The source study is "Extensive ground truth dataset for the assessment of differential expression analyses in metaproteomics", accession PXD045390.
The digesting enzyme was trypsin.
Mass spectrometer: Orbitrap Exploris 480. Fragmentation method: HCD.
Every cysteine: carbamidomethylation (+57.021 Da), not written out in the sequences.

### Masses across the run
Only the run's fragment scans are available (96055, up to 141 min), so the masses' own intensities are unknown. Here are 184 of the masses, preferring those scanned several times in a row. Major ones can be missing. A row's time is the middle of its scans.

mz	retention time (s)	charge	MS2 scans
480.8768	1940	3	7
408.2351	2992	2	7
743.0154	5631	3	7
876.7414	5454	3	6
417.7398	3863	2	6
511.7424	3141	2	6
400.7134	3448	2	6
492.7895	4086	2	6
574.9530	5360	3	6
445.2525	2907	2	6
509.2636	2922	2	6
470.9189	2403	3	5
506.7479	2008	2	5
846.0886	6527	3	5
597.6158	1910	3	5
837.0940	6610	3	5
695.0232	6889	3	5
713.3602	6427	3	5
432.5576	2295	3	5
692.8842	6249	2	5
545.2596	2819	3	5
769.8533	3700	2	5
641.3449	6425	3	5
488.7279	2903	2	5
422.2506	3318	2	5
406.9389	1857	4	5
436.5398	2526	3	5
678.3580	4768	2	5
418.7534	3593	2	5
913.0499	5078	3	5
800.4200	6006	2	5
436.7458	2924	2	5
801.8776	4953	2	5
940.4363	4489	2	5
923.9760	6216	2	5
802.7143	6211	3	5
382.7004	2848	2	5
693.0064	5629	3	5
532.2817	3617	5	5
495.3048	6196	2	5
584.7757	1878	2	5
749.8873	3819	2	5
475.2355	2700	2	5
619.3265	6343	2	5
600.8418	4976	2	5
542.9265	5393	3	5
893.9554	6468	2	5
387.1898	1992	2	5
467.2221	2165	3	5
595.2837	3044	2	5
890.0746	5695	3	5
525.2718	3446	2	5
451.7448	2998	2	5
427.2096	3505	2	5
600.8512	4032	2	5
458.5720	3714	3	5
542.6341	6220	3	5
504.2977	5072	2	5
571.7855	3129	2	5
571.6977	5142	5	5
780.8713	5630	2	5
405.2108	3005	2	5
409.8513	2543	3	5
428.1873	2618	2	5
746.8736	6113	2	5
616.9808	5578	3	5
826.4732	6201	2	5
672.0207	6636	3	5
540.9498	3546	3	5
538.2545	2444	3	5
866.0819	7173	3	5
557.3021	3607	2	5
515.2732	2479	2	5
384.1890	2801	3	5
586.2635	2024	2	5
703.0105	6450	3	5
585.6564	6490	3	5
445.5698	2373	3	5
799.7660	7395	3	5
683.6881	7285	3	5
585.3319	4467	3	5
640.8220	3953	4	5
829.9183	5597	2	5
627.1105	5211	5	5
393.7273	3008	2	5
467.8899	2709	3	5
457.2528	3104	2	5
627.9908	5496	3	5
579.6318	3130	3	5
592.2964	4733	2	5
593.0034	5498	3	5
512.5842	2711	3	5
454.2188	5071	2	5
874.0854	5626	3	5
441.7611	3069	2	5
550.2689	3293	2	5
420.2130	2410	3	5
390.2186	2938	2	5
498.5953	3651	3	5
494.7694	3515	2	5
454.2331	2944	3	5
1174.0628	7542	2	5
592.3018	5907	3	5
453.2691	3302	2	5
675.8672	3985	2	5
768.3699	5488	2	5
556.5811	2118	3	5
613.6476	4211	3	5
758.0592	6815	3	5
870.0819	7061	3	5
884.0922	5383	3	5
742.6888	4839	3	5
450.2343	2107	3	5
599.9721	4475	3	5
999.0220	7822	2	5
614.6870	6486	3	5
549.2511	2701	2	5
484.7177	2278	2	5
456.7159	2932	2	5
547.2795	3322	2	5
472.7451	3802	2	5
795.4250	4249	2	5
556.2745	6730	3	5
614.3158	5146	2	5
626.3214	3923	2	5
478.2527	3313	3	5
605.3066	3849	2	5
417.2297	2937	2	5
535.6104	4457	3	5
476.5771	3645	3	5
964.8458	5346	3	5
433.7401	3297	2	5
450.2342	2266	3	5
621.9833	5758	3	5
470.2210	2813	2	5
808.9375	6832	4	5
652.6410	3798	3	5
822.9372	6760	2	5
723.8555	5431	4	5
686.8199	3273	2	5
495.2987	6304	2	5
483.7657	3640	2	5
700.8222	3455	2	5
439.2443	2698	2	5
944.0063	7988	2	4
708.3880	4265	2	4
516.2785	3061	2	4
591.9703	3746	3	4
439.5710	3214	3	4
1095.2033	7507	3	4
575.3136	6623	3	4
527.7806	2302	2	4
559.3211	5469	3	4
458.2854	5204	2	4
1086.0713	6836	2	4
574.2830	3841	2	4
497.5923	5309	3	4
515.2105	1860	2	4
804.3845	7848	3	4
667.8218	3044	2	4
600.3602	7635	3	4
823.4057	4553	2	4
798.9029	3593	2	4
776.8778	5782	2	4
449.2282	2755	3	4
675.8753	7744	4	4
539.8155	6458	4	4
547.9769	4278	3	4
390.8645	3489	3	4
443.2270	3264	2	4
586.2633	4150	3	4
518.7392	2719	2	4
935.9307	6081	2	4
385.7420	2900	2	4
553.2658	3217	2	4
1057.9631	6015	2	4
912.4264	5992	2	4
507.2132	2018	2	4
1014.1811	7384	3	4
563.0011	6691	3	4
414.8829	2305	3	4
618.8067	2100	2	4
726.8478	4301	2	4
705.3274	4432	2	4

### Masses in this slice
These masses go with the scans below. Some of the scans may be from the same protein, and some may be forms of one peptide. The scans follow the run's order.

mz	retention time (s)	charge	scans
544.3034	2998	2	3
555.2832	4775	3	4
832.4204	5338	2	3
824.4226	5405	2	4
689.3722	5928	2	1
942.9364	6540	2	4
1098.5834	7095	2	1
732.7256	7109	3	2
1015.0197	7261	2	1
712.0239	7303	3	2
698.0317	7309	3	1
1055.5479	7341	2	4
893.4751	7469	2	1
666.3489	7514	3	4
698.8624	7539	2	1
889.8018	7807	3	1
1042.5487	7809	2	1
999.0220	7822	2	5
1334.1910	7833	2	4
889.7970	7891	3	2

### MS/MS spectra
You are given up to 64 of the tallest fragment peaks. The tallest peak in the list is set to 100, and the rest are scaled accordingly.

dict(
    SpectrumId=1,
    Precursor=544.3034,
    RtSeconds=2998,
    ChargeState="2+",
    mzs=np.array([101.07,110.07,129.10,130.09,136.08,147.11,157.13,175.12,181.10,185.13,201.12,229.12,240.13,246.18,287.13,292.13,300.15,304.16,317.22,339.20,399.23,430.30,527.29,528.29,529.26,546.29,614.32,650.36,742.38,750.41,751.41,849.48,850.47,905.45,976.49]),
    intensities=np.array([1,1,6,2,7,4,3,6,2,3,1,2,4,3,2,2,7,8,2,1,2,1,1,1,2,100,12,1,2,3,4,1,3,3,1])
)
Best match: (-17.03)-QKVTTDIATK - 0.90
Source protein: Mannitol-binding component of ABC transporter (mtlE, Q1MBH6, Rhizobium johnstonii)
Labelled peaks: 147.11 (y1+); 240.13 (b2+); 339.20 (b3+); 129.10 (y1-H2O+); 130.09 (y1-NH3+); 751.41 (b7-H2O+); 101.07 (imm. Q)
Apparently also in the isolation window: LAYQPVNER, charge 2, m/z 545.29; its peaks: 175.12 (y1+); 185.13 (b2+); 304.16 (y2+); 614.32 (y5+); 742.38 (y6+); 905.45 (y7+); 976.49 (y8+)

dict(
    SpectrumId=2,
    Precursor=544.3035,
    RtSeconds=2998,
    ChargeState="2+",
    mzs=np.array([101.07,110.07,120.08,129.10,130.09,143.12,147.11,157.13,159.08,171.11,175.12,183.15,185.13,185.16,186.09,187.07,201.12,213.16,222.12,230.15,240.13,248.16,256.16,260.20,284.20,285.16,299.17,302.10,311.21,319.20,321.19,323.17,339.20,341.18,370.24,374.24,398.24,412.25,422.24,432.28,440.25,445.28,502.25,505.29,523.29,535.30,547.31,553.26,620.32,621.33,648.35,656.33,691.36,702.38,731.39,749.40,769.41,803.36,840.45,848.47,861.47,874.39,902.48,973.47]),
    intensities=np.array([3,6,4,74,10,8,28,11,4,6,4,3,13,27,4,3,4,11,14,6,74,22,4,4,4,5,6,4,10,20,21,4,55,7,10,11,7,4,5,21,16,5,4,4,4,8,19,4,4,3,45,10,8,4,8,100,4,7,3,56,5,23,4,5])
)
Same precursor as scan 1 and at about the same time. Shared peaks include scan 1's b2+, b3+ and y1+.
Best match: (-17.03)-QKVTTDIATK - 0.99
Source protein: Mannitol-binding component of ABC transporter (mtlE, Q1MBH6, Rhizobium johnstonii)
Labelled peaks: 147.11 (y1+); 248.16 (y2+); 319.20 (y3+); 432.28 (y4+); 547.31 (y5+); 648.35 (y6+); 749.40 (y7+); 848.47 (y8+); 240.13 (b2+); 339.20 (b3+); 440.25 (b4+); 656.33 (b6+); 769.41 (b7+); 840.45 (b8+); 129.10 (y1-H2O+); 130.09 (y1-NH3+); 230.15 (y2-H2O+); 731.39 (y7-H2O+); 222.12 (b2-H2O+); 321.19 (b3-H2O+); 422.24 (b4-H2O+); 523.29 (b5-H2O+); 311.21 (a3+); 412.25 (a4+); 535.30 (prec-H2O++); 157.13 (int. IA-CO); 185.13 (int. IA); 201.12 (int. VT); 101.07 (imm. Q)

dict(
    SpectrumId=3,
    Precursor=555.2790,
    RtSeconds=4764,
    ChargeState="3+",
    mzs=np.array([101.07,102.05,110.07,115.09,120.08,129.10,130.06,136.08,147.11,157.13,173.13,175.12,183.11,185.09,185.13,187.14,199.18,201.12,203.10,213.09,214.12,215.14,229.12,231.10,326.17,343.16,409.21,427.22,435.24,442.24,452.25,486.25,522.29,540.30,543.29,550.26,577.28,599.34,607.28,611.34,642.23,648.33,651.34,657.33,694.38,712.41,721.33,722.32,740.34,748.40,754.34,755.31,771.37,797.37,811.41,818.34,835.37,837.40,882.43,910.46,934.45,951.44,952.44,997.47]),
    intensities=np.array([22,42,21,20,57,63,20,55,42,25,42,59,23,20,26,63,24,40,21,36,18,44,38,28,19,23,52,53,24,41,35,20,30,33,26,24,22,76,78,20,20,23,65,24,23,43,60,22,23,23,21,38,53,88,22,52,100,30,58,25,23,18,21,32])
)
Best match: ETLTIATVNNGDM(+15.99)IR - 0.99
Source protein: Mannitol-binding component of ABC transporter (mtlE, Q1MBH6, Rhizobium johnstonii)
Labelled peaks: 175.12 (y1+); 435.24 (y3+); 550.26 (y4+); 607.28 (y5+); 721.33 (y6+); 835.37 (y7+); 934.45 (y8+); 231.10 (b2+); 657.33 (y6-CH4SO+); 771.37 (y7-CH4SO+); 818.34 (y7-NH3+); 213.09 (b2-H2O+); 326.17 (b3-H2O+); 427.22 (b4-H2O+); 540.30 (b5-H2O+); 611.34 (b6-H2O+); 102.05 (a1+); 203.10 (a2+)

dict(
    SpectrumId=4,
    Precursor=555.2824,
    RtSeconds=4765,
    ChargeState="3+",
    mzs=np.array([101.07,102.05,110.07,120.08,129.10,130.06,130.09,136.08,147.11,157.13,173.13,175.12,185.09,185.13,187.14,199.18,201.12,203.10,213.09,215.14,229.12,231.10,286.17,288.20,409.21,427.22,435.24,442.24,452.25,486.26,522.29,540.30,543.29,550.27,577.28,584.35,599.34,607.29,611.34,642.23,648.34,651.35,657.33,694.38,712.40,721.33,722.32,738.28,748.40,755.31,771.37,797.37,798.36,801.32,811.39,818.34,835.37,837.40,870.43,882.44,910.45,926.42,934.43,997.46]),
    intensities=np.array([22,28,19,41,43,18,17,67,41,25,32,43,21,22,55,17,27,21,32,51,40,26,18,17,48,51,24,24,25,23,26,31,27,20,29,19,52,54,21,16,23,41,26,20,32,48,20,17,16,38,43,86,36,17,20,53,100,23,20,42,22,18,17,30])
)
Same precursor as scan 3 and at about the same time. The peaks in common include that scan's b2+, y1+, y3+, y4+, y5+, y6+, y7+ and y8+.
Best match: ETLTIATVNNGDM(+15.99)IR - 0.99
Source protein: Mannitol-binding component of ABC transporter (mtlE, Q1MBH6, Rhizobium johnstonii)
Labelled peaks: 175.12 (y1+); 288.20 (y2+); 435.24 (y3+); 550.27 (y4+); 607.29 (y5+); 721.33 (y6+); 835.37 (y7+); 934.43 (y8+); 231.10 (b2+); 543.29 (y5-CH4SO+); 657.33 (y6-CH4SO+); 771.37 (y7-CH4SO+); 818.34 (y7-NH3+); 213.09 (b2-H2O+); 427.22 (b4-H2O+); 540.30 (b5-H2O+); 611.34 (b6-H2O+); 712.40 (b7-H2O+); 102.05 (a1+); 203.10 (a2+); 286.17 (int. TIA)

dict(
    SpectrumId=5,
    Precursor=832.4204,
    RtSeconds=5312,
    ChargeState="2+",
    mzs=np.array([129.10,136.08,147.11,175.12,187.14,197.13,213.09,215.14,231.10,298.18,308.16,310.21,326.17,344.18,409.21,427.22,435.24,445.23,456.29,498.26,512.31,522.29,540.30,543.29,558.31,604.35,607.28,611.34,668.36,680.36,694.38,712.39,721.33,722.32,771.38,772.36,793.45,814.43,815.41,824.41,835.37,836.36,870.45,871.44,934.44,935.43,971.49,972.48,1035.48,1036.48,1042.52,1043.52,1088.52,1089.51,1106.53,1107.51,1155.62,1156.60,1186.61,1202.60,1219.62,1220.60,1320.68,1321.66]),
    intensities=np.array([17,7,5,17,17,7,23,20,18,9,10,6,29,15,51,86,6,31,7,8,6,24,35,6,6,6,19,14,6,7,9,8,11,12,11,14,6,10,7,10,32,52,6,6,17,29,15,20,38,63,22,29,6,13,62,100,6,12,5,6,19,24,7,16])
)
Same neutral mass as scan 4, at another charge, but 9 min later. Shared peaks include that scan's b2+, y1+, y3+, y5+, y6+, y7+ and y8+.
Best match: ETLTIATVNNGDM(+15.99)IR - 0.99
Source protein: Mannitol-binding component of ABC transporter (mtlE, Q1MBH6, Rhizobium johnstonii)
Labelled peaks: 175.12 (y1+); 435.24 (y3+); 607.28 (y5+); 721.33 (y6+); 835.37 (y7+); 934.44 (y8+); 1035.48 (y9+); 1106.53 (y10+); 1219.62 (y11+); 1320.68 (y12+); 231.10 (b2+); 344.18 (b3+); 445.23 (b4+); 558.31 (b5+); 543.29 (y5-CH4SO+); 771.38 (y7-CH4SO+); 971.49 (y9-CH4SO+); 1088.52 (y10-H2O+); 1089.51 (y10-NH3+); 1202.60 (y11-NH3+); 213.09 (b2-H2O+); 326.17 (b3-H2O+); 427.22 (b4-H2O+); 540.30 (b5-H2O+); 611.34 (b6-H2O+); 712.39 (b7-H2O+); 187.14 (int. TL-CO); 197.13 (int. TL-H2O); 215.14 (int. TL)

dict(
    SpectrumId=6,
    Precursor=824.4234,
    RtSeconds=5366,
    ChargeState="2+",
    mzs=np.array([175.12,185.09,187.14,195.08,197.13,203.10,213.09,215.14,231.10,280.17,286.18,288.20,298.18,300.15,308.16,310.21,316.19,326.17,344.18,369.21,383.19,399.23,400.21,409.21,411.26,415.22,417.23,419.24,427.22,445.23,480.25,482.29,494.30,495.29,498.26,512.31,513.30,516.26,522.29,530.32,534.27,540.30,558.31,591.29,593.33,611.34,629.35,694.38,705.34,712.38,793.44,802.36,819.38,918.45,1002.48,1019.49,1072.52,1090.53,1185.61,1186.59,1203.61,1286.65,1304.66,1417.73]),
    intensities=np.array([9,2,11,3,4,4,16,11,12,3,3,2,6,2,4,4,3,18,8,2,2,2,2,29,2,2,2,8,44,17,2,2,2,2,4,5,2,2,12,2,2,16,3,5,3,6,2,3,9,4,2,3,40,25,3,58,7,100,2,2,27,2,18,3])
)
Compared with scan 3, the neutral mass is about 15.98 Da lighter. The peaks in common include scan 3's b2+ and y1+. Moved by the same mass: that scan's y4+ to 534.27, y5+ to 591.29, y6+ to 705.34, y7+ to 819.38, y8+ to 918.45.
Best match: ETLTIATVNNGDMIR - 0.99
Source protein: Mannitol-binding component of ABC transporter (mtlE, Q1MBH6, Rhizobium johnstonii)
Labelled peaks: 175.12 (y1+); 288.20 (y2+); 419.24 (y3+); 534.27 (y4+); 591.29 (y5+); 705.34 (y6+); 819.38 (y7+); 918.45 (y8+); 1019.49 (y9+); 1090.53 (y10+); 1203.61 (y11+); 1304.66 (y12+); 1417.73 (y13+); 231.10 (b2+); 344.18 (b3+); 445.23 (b4+); 558.31 (b5+); 629.35 (b6+); 516.26 (y4-H2O+); 802.36 (y7-NH3+); 1072.52 (y10-H2O+); 1185.61 (y11-H2O+); 1186.59 (y11-NH3+); 1286.65 (y12-H2O+); 213.09 (b2-H2O+); 326.17 (b3-H2O+); 427.22 (b4-H2O+); 540.30 (b5-H2O+); 611.34 (b6-H2O+); 712.38 (b7-H2O+); 203.10 (a2+); 316.19 (a3+); 417.23 (a4+); 530.32 (a5+); 187.14 (int. TL-CO); 197.13 (int. TL-H2O); 215.14 (int. TL); 286.18 (int. TIA)

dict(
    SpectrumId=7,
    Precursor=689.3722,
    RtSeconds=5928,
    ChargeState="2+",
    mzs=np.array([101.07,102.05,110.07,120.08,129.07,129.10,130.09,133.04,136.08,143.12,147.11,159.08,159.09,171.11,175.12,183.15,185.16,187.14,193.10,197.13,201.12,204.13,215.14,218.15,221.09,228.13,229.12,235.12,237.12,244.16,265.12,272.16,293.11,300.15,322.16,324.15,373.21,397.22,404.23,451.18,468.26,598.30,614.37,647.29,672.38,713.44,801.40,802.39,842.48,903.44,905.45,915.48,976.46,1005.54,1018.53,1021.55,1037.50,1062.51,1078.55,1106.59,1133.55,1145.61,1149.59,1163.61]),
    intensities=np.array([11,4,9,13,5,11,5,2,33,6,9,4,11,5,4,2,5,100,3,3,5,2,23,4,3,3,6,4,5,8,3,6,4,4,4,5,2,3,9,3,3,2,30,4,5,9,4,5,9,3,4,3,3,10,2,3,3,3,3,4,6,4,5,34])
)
Best match: TIGTYEVPIWAK - 0.99
Source protein: Mannitol-binding component of ABC transporter (mtlE, Q1MBH6, Rhizobium johnstonii)
Labelled peaks: 147.11 (y1+); 218.15 (y2+); 404.23 (y3+); 614.37 (y5+); 713.44 (y6+); 842.48 (y7+); 1005.54 (y8+); 1106.59 (y9+); 1163.61 (y10+); 215.14 (b2+); 272.16 (b3+); 373.21 (b4+); 129.10 (y1-H2O+); 130.09 (y1-NH3+); 201.12 (y2-NH3+); 1145.61 (y10-H2O+); 197.13 (b2-H2O+); 187.14 (a2+); 244.16 (a3+); 143.12 (int. IG-CO); 159.08 (int. GT); 171.11 (int. IG); 229.12 (int. EV); 237.12 (int. TY-CO); 265.12 (int. TY); 293.11 (int. YE); 397.22 (int. PIW); 451.18 (int. GTYE); 468.26 (int. PIWA); 102.05 (imm. E); 136.08 (imm. Y); 159.09 (imm. W)

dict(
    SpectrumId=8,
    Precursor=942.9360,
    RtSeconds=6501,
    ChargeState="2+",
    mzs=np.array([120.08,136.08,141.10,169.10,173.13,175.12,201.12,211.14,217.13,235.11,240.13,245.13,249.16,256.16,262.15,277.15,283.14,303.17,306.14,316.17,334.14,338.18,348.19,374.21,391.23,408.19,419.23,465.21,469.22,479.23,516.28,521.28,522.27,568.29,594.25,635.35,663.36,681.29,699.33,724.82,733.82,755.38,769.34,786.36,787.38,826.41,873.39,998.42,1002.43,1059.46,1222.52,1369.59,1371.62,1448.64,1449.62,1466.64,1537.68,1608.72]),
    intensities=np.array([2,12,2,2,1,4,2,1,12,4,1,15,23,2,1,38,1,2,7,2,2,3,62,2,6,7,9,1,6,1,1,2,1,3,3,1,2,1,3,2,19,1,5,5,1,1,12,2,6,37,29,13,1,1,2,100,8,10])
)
Best match: LYAAPFYGESSMVMYR - 0.99
Source protein: Mannitol-binding component of ABC transporter (mtlE, Q1MBH6, Rhizobium johnstonii)
Labelled peaks: 175.12 (y1+); 338.18 (y2+); 469.22 (y3+); 568.29 (y4+); 699.33 (y5+); 786.36 (y6+); 873.39 (y7+); 1002.43 (y8+); 1059.46 (y9+); 1222.52 (y10+); 1369.59 (y11+); 1466.64 (y12+); 733.82 (y12++); 1537.68 (y13+); 769.34 (y13++); 1608.72 (y14+); 277.15 (b2+); 348.19 (b3+); 419.23 (b4+); 516.28 (b5+); 826.41 (b7+); 1448.64 (y12-H2O+); 1449.62 (y12-NH3+); 724.82 (y12-H2O++); 249.16 (a2+); 391.23 (a4+); 141.10 (int. AP-CO); 169.10 (int. AP); 217.13 (int. PF-CO); 235.11 (int. YA); 240.13 (int. AAP); 245.13 (int. PF); 306.14 (int. YAA); 316.17 (int. APF); 408.19 (int. PFY); 465.21 (int. PFYG); 479.23 (int. APFY); 594.25 (int. PFYGE); 120.08 (imm. F); 136.08 (imm. Y)

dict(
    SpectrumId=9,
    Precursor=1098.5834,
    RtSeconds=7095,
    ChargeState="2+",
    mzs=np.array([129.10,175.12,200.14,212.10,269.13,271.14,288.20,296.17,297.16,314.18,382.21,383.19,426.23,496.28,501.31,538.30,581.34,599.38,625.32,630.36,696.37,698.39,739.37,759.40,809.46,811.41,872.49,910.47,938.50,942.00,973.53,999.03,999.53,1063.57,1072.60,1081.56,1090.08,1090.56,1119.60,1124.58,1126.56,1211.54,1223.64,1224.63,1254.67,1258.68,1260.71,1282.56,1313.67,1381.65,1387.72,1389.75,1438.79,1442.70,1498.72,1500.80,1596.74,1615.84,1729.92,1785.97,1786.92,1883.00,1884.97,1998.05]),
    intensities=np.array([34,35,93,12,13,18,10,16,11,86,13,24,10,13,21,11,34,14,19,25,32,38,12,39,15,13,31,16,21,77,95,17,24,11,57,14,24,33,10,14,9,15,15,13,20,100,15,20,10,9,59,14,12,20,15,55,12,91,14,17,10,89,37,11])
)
Best match: AKNPGIDLEWVTLEENVLR - 0.99
Source protein: Mannitol-binding component of ABC transporter (mtlE, Q1MBH6, Rhizobium johnstonii)
Labelled peaks: 175.12 (y1+); 288.20 (y2+); 501.31 (y4+); 630.36 (y5+); 759.40 (y6+); 872.49 (y7+); 973.53 (y8+); 1072.60 (y9+); 1258.68 (y10+); 1387.72 (y11+); 1500.80 (y12+); 1615.84 (y13+); 1883.00 (y16+); 942.00 (y16++); 999.03 (y17++); 200.14 (b2+); 314.18 (b3+); 581.34 (b6+); 696.37 (b7+); 809.46 (b8+); 938.50 (b9+); 1124.58 (b10+); 1223.64 (b11+); 296.17 (b3-H2O+); 297.16 (b3-NH3+); 1090.08 (prec-NH3++); 212.10 (int. NP); 269.13 (int. NPG); 382.21 (int. NPGI); 383.19 (int. PGID); 496.28 (int. PGIDL); 625.32 (int. PGIDLE); 999.53 (y17++ 13C)

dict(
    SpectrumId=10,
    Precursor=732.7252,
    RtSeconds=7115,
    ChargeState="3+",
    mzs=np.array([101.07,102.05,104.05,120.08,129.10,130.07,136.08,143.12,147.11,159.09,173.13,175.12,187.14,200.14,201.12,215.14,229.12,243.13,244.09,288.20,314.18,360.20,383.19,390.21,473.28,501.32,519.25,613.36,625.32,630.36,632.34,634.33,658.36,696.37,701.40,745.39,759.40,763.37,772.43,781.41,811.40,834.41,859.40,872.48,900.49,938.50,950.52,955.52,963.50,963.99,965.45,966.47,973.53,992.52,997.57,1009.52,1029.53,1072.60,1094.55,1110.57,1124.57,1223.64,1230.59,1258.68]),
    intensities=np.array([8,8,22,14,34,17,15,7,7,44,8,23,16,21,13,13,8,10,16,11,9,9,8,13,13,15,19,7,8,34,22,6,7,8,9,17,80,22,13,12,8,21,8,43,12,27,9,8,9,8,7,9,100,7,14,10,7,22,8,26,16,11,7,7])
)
The same neutral mass as scan 9, in a different charge state and at about the same time. The peaks in common include scan 9's y2+, y4+, y5+, y6+, y7+, y8+, y9+ and y10+.
Best match: AKNPGIDLEWVTLEENVLR - 0.99
Source protein: Mannitol-binding component of ABC transporter (mtlE, Q1MBH6, Rhizobium johnstonii)
Labelled peaks: 175.12 (y1+); 288.20 (y2+); 501.32 (y4+); 630.36 (y5+); 759.40 (y6+); 872.48 (y7+); 973.53 (y8+); 1072.60 (y9+); 1258.68 (y10+); 200.14 (b2+); 314.18 (b3+); 696.37 (b7+); 938.50 (b9+); 1124.57 (b10+); 1223.64 (b11+); 955.52 (y8-H2O+); 173.13 (int. VT-CO); 187.14 (int. TL-CO); 201.12 (int. VT); 215.14 (int. TL); 229.12 (int. ID); 243.13 (int. LE); 244.09 (int. EN); 383.19 (int. PGID); 625.32 (int. PGIDLE); 102.05 (imm. E); 159.09 (imm. W)
Apparently also in the isolation window: MKDLNAADIEGAMAMIEGSAR, charge 3, m/z 732.01; its peaks: 390.21 (y4+); 519.25 (y5+); 632.34 (y6+); 763.37 (y7+); 834.41 (y8+); 859.40 (b8+); 965.45 (y9+)

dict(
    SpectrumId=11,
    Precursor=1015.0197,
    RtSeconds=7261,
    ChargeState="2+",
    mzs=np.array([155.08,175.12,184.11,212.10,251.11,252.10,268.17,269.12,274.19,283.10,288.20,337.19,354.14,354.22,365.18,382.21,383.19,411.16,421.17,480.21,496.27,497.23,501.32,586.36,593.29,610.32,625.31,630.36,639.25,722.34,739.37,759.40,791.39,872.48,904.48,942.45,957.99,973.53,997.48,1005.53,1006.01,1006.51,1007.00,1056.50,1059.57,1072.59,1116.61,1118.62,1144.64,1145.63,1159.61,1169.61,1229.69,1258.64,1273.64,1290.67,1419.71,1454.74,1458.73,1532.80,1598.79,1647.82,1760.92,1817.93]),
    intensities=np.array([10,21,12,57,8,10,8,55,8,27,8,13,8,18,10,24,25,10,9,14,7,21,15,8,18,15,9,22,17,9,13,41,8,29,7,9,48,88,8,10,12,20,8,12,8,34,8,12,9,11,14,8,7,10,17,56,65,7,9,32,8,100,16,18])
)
Against scan 9, the neutral mass is about 167.13 Da lighter. Shared peaks include that scan's y1+, y2+, y4+, y5+, y6+, y7+, y8+ and y9+. Shifted by that mass: that scan's b11+ to 1056.50 (b9+ here).
Best match: NPGIDLEW(+31.99)VTLEENVLR - 0.90
Source protein: Mannitol-binding component of ABC transporter (mtlE, Q1MBH6, Rhizobium johnstonii)
Labelled peaks: 175.12 (y1+); 288.20 (y2+); 501.32 (y4+); 630.36 (y5+); 759.40 (y6+); 872.48 (y7+); 973.53 (y8+); 1072.59 (y9+); 1290.67 (y10+); 1419.71 (y11+); 1532.80 (y12+); 1647.82 (y13+); 1760.92 (y14+); 1817.93 (y15+); 957.99 (y16++); 212.10 (b2+); 269.12 (b3+); 382.21 (b4+); 497.23 (b5+); 610.32 (b6+); 739.37 (b7+); 1056.50 (b9+); 1273.64 (y10-NH3+); 251.11 (b3-H2O+); 252.10 (b3-NH3+); 365.18 (b4-NH3+); 480.21 (b5-NH3+); 593.29 (b6-NH3+); 722.34 (b7-NH3+); 184.11 (a2+); 1006.01 (prec-H2O++); 1006.51 (prec-NH3++); 155.08 (int. PG); 268.17 (int. PGI); 383.19 (int. PGID); 496.27 (int. PGIDL); 625.31 (int. PGIDLE)

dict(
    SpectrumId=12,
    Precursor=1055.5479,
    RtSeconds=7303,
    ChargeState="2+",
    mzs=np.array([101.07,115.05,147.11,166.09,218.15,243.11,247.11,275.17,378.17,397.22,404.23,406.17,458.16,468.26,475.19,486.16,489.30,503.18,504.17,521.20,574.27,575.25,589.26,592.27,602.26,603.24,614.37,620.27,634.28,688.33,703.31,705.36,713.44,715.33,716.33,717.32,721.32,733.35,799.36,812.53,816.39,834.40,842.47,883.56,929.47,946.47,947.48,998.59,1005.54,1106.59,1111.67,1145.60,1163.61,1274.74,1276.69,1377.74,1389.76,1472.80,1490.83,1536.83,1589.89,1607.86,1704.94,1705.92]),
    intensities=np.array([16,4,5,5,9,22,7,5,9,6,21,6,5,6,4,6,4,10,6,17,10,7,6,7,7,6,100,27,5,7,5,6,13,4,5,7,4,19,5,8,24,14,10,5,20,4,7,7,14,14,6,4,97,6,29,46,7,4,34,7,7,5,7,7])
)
Compared with scan 7, the neutral mass is about 732.35 Da heavier. Recurring here: scan 7's y2+, y3+, y5+, y6+, y7+, y8+, y9+ and y10+. Shifted by that mass: scan 7's b2+ to 947.48 (b9+ here).
Best match: GGQYDVLTIGTYEVPIWAK - 0.99
Source protein: Mannitol-binding component of ABC transporter (mtlE, Q1MBH6, Rhizobium johnstonii)
Labelled peaks: 147.11 (y1+); 218.15 (y2+); 404.23 (y3+); 614.37 (y5+); 713.44 (y6+); 842.47 (y7+); 1005.54 (y8+); 1106.59 (y9+); 1163.61 (y10+); 1276.69 (y11+); 1377.74 (y12+); 1490.83 (y13+); 1589.89 (y14+); 115.05 (b2+); 243.11 (b3+); 406.17 (b4+); 521.20 (b5+); 620.27 (b6+); 733.35 (b7+); 834.40 (b8+); 947.48 (b9+); 1145.60 (y10-H2O+); 1472.80 (y13-H2O+); 504.17 (b5-NH3+); 603.24 (b6-NH3+); 716.33 (b7-NH3+); 816.39 (b8-H2O+); 929.47 (b9-H2O+); 592.27 (a6+); 705.36 (a7+); 397.22 (int. PIW); 468.26 (int. PIWA); 101.07 (imm. Q)

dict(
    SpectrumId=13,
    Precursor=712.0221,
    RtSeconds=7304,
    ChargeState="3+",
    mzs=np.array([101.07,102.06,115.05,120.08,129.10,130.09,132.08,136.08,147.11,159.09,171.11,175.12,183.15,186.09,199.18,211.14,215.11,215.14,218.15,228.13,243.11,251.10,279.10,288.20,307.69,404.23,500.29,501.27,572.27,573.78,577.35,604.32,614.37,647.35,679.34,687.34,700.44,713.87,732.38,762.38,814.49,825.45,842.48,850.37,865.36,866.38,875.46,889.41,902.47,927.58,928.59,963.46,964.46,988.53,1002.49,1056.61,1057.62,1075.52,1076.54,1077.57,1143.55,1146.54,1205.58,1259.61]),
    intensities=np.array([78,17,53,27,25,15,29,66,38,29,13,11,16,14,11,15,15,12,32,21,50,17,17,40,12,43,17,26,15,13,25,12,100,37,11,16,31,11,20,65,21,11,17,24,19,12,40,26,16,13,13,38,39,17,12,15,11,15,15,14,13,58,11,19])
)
Best match: GGQYDVLTIGTYEVPIWAK with an aluminium ion in place of three protons (+23.958 Da); the site is not settled - 0.40
Source protein: Mannitol-binding component of ABC transporter (mtlE, Q1MBH6, Rhizobium johnstonii), if the peptide is right
Labelled peaks: 147.11 (y1+); 218.15 (y2+); 404.23 (y3+); 614.37 (y5+); 307.69 (y5++); 842.48 (y7+); 115.05 (b2+); 243.11 (b3+); 129.10 (y1-H2O+); 130.09 (y1-NH3+); 500.29 (y4-NH3+); 825.45 (y7-NH3+); 215.11 (a3+); 101.07 (imm. Q); 102.06 (imm. E); 136.08 (imm. Y); 159.09 (imm. W)

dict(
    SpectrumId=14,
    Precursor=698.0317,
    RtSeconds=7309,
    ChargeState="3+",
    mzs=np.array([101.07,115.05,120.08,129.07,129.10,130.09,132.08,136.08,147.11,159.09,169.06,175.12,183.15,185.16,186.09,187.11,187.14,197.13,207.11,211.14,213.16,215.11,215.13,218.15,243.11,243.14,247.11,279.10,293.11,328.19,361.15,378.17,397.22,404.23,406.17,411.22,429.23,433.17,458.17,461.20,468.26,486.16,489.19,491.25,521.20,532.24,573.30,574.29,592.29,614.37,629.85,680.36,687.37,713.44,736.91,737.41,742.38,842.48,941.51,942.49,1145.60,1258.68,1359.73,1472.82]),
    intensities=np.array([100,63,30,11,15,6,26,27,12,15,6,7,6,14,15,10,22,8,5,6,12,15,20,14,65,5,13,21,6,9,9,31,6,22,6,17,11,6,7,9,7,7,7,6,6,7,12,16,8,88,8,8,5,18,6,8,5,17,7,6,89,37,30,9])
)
Compared with scan 12, this peptide measures about 18.01 Da lighter. The peaks in common include that scan's b4+, b5+, y1+, y2+, y3+, y5+, y6+ and y7+. Moved by the same mass: scan 12's y10+ to 1145.60, y11+ to 1258.68, y12+ to 1359.73, y13+ to 1472.82.
Best match: GGQYDVLTIGT(-18.01)YEVPIWAK - 0.85
Source protein: Mannitol-binding component of ABC transporter (mtlE, Q1MBH6, Rhizobium johnstonii)
Labelled peaks: 147.11 (y1+); 218.15 (y2+); 404.23 (y3+); 614.37 (y5+); 713.44 (y6+); 842.48 (y7+); 1145.60 (y10+); 573.30 (y10++); 1258.68 (y11+); 629.85 (y11++); 1359.73 (y12+); 680.36 (y12++); 1472.82 (y13+); 736.91 (y13++); 115.05 (b2+); 243.11 (b3+); 406.17 (b4+); 521.20 (b5+); 129.10 (y1-H2O+); 130.09 (y1-NH3+); 215.11 (a3+); 183.15 (int. PI-CO); 185.16 (int. VL-CO); 186.09 (int. GQ); 197.13 (int. VP); 211.14 (int. PI); 213.16 (int. VL); 247.11 (int. T(-18.01)Y); 279.10 (int. YD); 293.11 (int. YE); 328.19 (int. DVL); 378.17 (int. YDV); 397.22 (int. PIW); 429.23 (int. DVLT); 433.17 (int. GT(-18.01)YE); 468.26 (int. PIWA); 491.25 (int. YDVL); 101.07 (imm. Q); 136.08 (imm. Y); 159.09 (imm. W); 737.41 (y13++ 13C)

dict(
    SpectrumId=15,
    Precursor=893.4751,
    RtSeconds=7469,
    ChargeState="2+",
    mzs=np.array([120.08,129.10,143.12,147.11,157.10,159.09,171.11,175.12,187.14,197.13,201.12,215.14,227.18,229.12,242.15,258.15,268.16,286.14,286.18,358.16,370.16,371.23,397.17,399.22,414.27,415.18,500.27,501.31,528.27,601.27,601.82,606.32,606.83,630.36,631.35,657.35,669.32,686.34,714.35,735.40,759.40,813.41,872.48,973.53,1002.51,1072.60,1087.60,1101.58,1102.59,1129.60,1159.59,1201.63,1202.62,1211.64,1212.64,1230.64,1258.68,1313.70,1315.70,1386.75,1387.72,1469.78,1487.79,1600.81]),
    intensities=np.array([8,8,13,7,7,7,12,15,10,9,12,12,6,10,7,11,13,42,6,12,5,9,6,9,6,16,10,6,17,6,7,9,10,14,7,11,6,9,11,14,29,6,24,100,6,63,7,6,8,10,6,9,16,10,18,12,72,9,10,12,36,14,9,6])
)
Compared with scan 9, this peptide measures about 410.22 Da lighter. Shared peaks include scan 9's y4+, y5+, y6+, y7+, y8+, y9+, y10+ and y11+. Shifted by that mass: scan 9's b10+ to 714.35 (b6+ here), b11+ to 813.41 (b7+ here).
Best match: GIDLEWVTLEENVLR - 0.99
Source protein: Mannitol-binding component of ABC transporter (mtlE, Q1MBH6, Rhizobium johnstonii)
Labelled peaks: 175.12 (y1+); 501.31 (y4+); 630.36 (y5+); 759.40 (y6+); 872.48 (y7+); 973.53 (y8+); 1072.60 (y9+); 1258.68 (y10+); 1387.72 (y11+); 171.11 (b2+); 286.14 (b3+); 399.22 (b4+); 528.27 (b5+); 714.35 (b6+); 813.41 (b7+); 143.12 (a2+); 258.15 (a3+); 371.23 (a4+); 500.27 (a5+); 187.14 (int. TL-CO); 197.13 (int. TL-H2O); 201.12 (int. VT); 215.14 (int. TL); 229.12 (int. ID); 358.16 (int. DLE); 159.09 (imm. W)

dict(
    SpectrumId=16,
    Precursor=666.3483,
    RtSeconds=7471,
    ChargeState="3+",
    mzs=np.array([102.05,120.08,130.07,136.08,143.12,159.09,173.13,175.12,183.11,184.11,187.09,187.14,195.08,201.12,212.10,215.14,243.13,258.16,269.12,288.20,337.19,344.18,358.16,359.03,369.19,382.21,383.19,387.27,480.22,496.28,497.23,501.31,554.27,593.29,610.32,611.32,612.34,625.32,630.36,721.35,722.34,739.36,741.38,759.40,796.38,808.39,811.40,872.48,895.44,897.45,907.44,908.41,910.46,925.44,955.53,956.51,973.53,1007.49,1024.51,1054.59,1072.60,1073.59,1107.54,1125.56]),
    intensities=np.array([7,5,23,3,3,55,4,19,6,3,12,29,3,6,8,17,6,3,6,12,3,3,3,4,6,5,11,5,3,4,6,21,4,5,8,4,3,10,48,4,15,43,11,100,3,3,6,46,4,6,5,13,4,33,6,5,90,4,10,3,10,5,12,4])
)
Relative to scan 11, this peptide measures about 32.00 Da lighter. The peaks in common include that scan's y1+, y2+, y4+, y5+, y6+, y7+, y8+ and y9+. Shifted by that mass: scan 11's b9+ to 1024.51.
Best match: NPGIDLEWVTLEENVLR - 0.99
Source protein: Mannitol-binding component of ABC transporter (mtlE, Q1MBH6, Rhizobium johnstonii)
Labelled peaks: 175.12 (y1+); 288.20 (y2+); 387.27 (y3+); 501.31 (y4+); 630.36 (y5+); 759.40 (y6+); 872.48 (y7+); 973.53 (y8+); 1072.60 (y9+); 212.10 (b2+); 269.12 (b3+); 382.21 (b4+); 497.23 (b5+); 610.32 (b6+); 739.36 (b7+); 925.44 (b8+); 1024.51 (b9+); 1125.56 (b10+); 612.34 (y5-H2O+); 741.38 (y6-H2O+); 955.53 (y8-H2O+); 956.51 (y8-NH3+); 1054.59 (y9-H2O+); 195.08 (b2-NH3+); 593.29 (b6-NH3+); 721.35 (b7-H2O+); 722.34 (b7-NH3+); 907.44 (b8-H2O+); 908.41 (b8-NH3+); 1107.54 (b10-H2O+); 184.11 (a2+); 897.45 (a8+); 173.13 (int. VT-CO); 183.11 (int. VT-H2O); 187.14 (int. TL-CO); 201.12 (int. VT); 215.14 (int. TL); 243.13 (int. LE); 344.18 (int. TLE); 358.16 (int. DLE); 383.19 (int. PGID); 496.28 (int. PGIDL); 625.32 (int. PGIDLE); 102.05 (imm. E); 159.09 (imm. W)

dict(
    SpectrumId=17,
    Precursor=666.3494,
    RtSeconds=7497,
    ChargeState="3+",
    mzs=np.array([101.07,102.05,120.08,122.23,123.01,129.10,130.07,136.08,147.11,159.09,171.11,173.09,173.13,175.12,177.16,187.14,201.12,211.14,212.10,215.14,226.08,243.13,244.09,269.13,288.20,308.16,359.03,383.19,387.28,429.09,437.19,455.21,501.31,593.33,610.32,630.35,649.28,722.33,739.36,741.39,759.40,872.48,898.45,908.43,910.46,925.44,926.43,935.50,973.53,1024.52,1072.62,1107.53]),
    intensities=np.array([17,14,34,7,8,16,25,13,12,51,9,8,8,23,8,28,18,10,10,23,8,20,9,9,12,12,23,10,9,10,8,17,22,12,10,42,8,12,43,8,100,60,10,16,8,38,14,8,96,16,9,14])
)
Same precursor as scan 16 and at about the same time. The peaks in common include that scan's y1+, y2+, y3+, y4+, y5+, y6+, y7+ and y8+.
Best match: NPGIDLEWVTLEENVLR - 0.99
Source protein: Mannitol-binding component of ABC transporter (mtlE, Q1MBH6, Rhizobium johnstonii)
Labelled peaks: 175.12 (y1+); 288.20 (y2+); 387.28 (y3+); 501.31 (y4+); 630.35 (y5+); 759.40 (y6+); 872.48 (y7+); 973.53 (y8+); 212.10 (b2+); 269.13 (b3+); 610.32 (b6+); 739.36 (b7+); 925.44 (b8+); 1024.52 (b9+); 741.39 (y6-H2O+); 722.33 (b7-NH3+); 1107.53 (b10-H2O+); 171.11 (int. GI); 173.13 (int. VT-CO); 187.14 (int. TL-CO); 201.12 (int. VT); 215.14 (int. TL); 226.08 (int. EN-H2O); 243.13 (int. LE); 244.09 (int. EN); 383.19 (int. PGID); 102.05 (imm. E); 159.09 (imm. W)

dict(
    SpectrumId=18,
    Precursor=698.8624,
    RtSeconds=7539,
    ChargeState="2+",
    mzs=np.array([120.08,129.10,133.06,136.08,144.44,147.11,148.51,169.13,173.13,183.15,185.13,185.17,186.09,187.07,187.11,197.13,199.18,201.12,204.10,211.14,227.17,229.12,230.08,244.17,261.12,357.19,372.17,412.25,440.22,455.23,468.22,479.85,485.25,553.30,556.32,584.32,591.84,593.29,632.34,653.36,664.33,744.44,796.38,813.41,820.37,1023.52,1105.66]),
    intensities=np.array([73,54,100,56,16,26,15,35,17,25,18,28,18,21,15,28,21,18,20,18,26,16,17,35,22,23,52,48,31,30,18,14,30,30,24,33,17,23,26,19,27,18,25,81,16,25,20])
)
Best match: QGWLVPLDNLGAN - 0.98
Source protein: Mannitol-binding component of ABC transporter (mtlE, Q1MBH6, Rhizobium johnstonii)
Labelled peaks: 133.06 (y1+); 204.10 (y2+); 261.12 (y3+); 813.41 (y8+); 186.09 (b2+); 372.17 (b3+); 485.25 (b4+); 584.32 (b5+); 1023.52 (b9+); 187.07 (y2-NH3+); 796.38 (y8-NH3+); 468.22 (b4-NH3+); 556.32 (a5+); 440.22 (int. PLDN); 553.30 (int. PLDNL)

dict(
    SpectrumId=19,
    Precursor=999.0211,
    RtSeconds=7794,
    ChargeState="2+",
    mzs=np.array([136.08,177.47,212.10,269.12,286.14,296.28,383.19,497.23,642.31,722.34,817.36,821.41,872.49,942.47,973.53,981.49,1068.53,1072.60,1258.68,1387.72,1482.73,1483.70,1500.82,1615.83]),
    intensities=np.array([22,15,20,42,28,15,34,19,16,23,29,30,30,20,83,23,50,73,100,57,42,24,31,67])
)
Same neutral mass as scan 17, in a different charge state, but 5 min later. Shared peaks include scan 17's b2+, b3+, y7+ and y8+.
Best match: NPGIDLEWVTLEENVLR - 0.99
Source protein: Mannitol-binding component of ABC transporter (mtlE, Q1MBH6, Rhizobium johnstonii)
Labelled peaks: 872.49 (y7+); 973.53 (y8+); 1072.60 (y9+); 1258.68 (y10+); 1387.72 (y11+); 1500.82 (y12+); 1615.83 (y13+); 212.10 (b2+); 269.12 (b3+); 497.23 (b5+); 722.34 (b7-NH3+); 286.14 (int. GID); 383.19 (int. PGID)

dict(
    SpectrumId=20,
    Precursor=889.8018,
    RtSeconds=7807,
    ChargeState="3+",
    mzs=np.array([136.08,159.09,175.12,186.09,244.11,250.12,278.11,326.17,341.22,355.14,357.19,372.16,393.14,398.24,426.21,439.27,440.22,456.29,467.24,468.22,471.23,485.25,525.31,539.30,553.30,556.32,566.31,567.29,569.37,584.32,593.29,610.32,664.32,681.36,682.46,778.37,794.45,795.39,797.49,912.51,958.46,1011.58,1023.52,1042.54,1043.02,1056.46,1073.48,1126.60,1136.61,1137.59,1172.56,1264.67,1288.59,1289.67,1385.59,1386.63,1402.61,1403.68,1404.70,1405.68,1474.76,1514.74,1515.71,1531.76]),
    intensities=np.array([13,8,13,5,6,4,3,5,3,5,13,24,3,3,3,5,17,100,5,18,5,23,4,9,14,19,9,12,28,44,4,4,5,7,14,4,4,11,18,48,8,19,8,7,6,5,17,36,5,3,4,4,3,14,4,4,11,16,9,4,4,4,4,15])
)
Relative to scan 18, the neutral mass is about 1270.67 Da heavier. Recurring here: scan 18's b2+, b3+, b4+, b5+ and b9+. Shifted by that mass: scan 18's y2+ to 1474.76 (y13+ here), y3+ to 1531.76 (y14+ here).
Best match: QGWLVPLDNLGANYDVDDLLPAIR - 0.99
Source protein: Mannitol-binding component of ABC transporter (mtlE, Q1MBH6, Rhizobium johnstonii)
Labelled peaks: 175.12 (y1+); 456.29 (y4+); 569.37 (y5+); 682.46 (y6+); 797.49 (y7+); 912.51 (y8+); 1011.58 (y9+); 1126.60 (y10+); 1289.67 (y11+); 1474.76 (y13+); 1531.76 (y14+); 1042.54 (y19++); 186.09 (b2+); 372.16 (b3+); 485.25 (b4+); 584.32 (b5+); 794.45 (b7+); 1023.52 (b9+); 1136.61 (b10+); 1264.67 (b12+); 439.27 (y4-NH3+); 1514.74 (y14-NH3+); 355.14 (b3-NH3+); 467.24 (b4-H2O+); 468.22 (b4-NH3+); 566.31 (b5-H2O+); 567.29 (b5-NH3+); 556.32 (a5+); 244.11 (int. GW); 250.12 (int. NY-CO); 278.11 (int. NY); 326.17 (int. PLD); 357.19 (int. GWL); 393.14 (int. NYD); 553.30 (int. PLDNL); 610.32 (int. PLDNLG); 136.08 (imm. Y); 159.09 (imm. W)

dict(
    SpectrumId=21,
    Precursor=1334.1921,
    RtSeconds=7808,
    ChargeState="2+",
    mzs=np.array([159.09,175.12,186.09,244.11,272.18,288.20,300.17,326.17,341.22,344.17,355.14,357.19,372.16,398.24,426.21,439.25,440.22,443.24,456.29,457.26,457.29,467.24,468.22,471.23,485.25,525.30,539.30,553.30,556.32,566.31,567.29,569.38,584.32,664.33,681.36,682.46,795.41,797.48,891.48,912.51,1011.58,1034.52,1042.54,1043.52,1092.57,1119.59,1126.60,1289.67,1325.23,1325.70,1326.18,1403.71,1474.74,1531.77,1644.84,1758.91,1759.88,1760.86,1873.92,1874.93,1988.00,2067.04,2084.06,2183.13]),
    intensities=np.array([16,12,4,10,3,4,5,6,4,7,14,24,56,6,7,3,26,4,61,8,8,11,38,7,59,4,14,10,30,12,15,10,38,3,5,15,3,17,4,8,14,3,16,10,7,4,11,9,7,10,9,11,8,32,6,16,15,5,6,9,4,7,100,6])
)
Same neutral mass as scan 20, in a different charge state and at about the same time. Shared peaks include scan 20's y7+, y8+, y9+, y10+, y11+, y13+, y14+ and y19++.
Best match: QGWLVPLDNLGANYDVDDLLPAIR - 0.99
Source protein: Mannitol-binding component of ABC transporter (mtlE, Q1MBH6, Rhizobium johnstonii)
Labelled peaks: 175.12 (y1+); 288.20 (y2+); 456.29 (y4+); 569.38 (y5+); 682.46 (y6+); 797.48 (y7+); 912.51 (y8+); 1011.58 (y9+); 1126.60 (y10+); 1289.67 (y11+); 1403.71 (y12+); 1474.74 (y13+); 1531.77 (y14+); 1758.91 (y16+); 1873.92 (y17+); 2084.06 (y19+); 1042.54 (y19++); 2183.13 (y20+); 186.09 (b2+); 372.16 (b3+); 485.25 (b4+); 584.32 (b5+); 2067.04 (y19-NH3+); 355.14 (b3-NH3+); 467.24 (b4-H2O+); 468.22 (b4-NH3+); 566.31 (b5-H2O+); 567.29 (b5-NH3+); 891.48 (b8-H2O+); 1119.59 (b10-NH3+); 344.17 (a3+); 457.26 (a4+); 556.32 (a5+); 244.11 (int. GW); 272.18 (int. WL-CO); 300.17 (int. WL); 357.19 (int. GWL); 439.25 (int. DLLP); 553.30 (int. PLDNL); 159.09 (imm. W); 1874.93 (y17+ 13C)

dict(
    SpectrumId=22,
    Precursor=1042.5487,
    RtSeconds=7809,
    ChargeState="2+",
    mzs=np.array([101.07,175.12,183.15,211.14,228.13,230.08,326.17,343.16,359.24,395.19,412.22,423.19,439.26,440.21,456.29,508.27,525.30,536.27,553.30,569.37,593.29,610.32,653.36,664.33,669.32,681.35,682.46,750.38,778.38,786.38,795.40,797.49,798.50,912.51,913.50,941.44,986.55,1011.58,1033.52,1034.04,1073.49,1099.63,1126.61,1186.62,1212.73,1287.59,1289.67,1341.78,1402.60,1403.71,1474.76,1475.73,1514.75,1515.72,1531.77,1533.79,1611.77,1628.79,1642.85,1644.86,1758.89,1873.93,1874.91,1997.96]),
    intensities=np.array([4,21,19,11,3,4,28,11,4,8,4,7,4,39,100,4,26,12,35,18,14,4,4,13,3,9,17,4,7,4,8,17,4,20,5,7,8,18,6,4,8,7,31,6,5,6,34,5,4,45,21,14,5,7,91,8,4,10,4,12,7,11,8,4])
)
Relative to scan 21, this peptide measures about 583.29 Da lighter. Shared peaks include scan 21's y9+, y10+, y11+, y12+, y13+, y14+, y16+ and y17+.
Best match: PLDNLGANYDVDDLLPAIR - 0.90
Source protein: Mannitol-binding component of ABC transporter (mtlE, Q1MBH6, Rhizobium johnstonii)
Labelled peaks: 175.12 (y1+); 359.24 (y3+); 456.29 (y4+); 569.37 (y5+); 682.46 (y6+); 797.49 (y7+); 912.51 (y8+); 1011.58 (y9+); 1126.61 (y10+); 1289.67 (y11+); 1403.71 (y12+); 1474.76 (y13+); 1531.77 (y14+); 1644.86 (y15+); 1758.89 (y16+); 1873.93 (y17+); 211.14 (b2+); 326.17 (b3+); 440.21 (b4+); 553.30 (b5+); 610.32 (b6+); 681.35 (b7+); 795.40 (b8+); 1073.49 (b10+); 1287.59 (b12+); 1402.60 (b13+); 1628.79 (b15+); 439.26 (y4-NH3+); 1514.75 (y14-NH3+); 423.19 (b4-NH3+); 536.27 (b5-NH3+); 593.29 (b6-NH3+); 664.33 (b7-NH3+); 778.38 (b8-NH3+); 941.44 (b9-NH3+); 1611.77 (b15-NH3+); 183.15 (a2+); 412.22 (a4+); 525.30 (a5+); 653.36 (a7+); 1033.52 (prec-H2O++); 228.13 (int. NL); 230.08 (int. DN); 343.16 (int. LDN)

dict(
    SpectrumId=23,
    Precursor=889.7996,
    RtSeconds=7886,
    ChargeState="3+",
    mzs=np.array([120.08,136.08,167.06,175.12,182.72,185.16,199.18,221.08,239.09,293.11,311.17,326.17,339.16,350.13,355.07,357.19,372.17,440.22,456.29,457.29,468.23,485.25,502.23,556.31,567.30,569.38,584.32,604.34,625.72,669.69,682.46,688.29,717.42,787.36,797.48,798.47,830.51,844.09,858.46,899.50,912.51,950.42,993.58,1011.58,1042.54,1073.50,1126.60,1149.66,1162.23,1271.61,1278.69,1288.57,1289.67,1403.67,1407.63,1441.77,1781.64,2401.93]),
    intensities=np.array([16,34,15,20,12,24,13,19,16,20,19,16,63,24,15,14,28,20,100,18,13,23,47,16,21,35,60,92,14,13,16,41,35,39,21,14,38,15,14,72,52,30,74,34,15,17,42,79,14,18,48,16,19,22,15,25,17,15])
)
The same precursor as scan 20. Shared peaks include that scan's y5+, y6+, y7+, y8+, y9+, y10+, y11+ and y19++.
Best match: QGWLVPLDNLGANYDVDDLLPAIR - 0.99
Source protein: Mannitol-binding component of ABC transporter (mtlE, Q1MBH6, Rhizobium johnstonii)
Labelled peaks: 175.12 (y1+); 456.29 (y4+); 569.38 (y5+); 682.46 (y6+); 797.48 (y7+); 912.51 (y8+); 1011.58 (y9+); 1126.60 (y10+); 1289.67 (y11+); 1042.54 (y19++); 372.17 (b3+); 485.25 (b4+); 584.32 (b5+); 993.58 (y9-H2O+); 468.23 (b4-NH3+); 567.30 (b5-NH3+); 326.17 (int. PLD); 357.19 (int. GWL); 136.08 (imm. Y)

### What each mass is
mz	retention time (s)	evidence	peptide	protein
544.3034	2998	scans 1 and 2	(-17.03)-QKVTTDIATK	mtlE
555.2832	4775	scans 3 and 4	ETLTIATVNNGDM(+15.99)IR	mtlE
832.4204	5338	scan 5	ETLTIATVNNGDM(+15.99)IR	mtlE
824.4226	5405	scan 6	ETLTIATVNNGDMIR	mtlE
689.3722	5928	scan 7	TIGTYEVPIWAK	mtlE
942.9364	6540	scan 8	LYAAPFYGESSMVMYR	mtlE
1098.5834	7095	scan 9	AKNPGIDLEWVTLEENVLR	mtlE
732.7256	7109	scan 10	AKNPGIDLEWVTLEENVLR	mtlE
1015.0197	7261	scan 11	NPGIDLEW(+31.99)VTLEENVLR	mtlE
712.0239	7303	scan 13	GGQYDVLTIGTYEVPIWAK and an aluminium ion in place of three protons (+23.958 Da), position not fixed by the fragments (only a guess)	mtlE, if the peptide is right
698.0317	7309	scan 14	GGQYDVLTIGT(-18.01)YEVPIWAK	mtlE
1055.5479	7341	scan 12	GGQYDVLTIGTYEVPIWAK	mtlE
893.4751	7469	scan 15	GIDLEWVTLEENVLR	mtlE
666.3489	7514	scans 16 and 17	NPGIDLEWVTLEENVLR	mtlE
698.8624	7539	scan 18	QGWLVPLDNLGAN	mtlE
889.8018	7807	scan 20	QGWLVPLDNLGANYDVDDLLPAIR	mtlE
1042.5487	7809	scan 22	PLDNLGANYDVDDLLPAIR	mtlE
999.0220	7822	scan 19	NPGIDLEWVTLEENVLR	mtlE
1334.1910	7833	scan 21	QGWLVPLDNLGANYDVDDLLPAIR	mtlE
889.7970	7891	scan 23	QGWLVPLDNLGANYDVDDLLPAIR	mtlE

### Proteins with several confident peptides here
- Scans 1, 2, 3, 4, 5, 6, 7, 8, 9, 10, 11, 12, 14, 15, 16, 17, 18, 19, 20, 21, 22 and 23: 11 peptides of Mannitol-binding component of ABC transporter (mtlE, Q1MBH6, Rhizobium johnstonii). These scans cover residues 23-37, 47-118 and 127-142 of its 436 residues. Scan 13 may belong here too.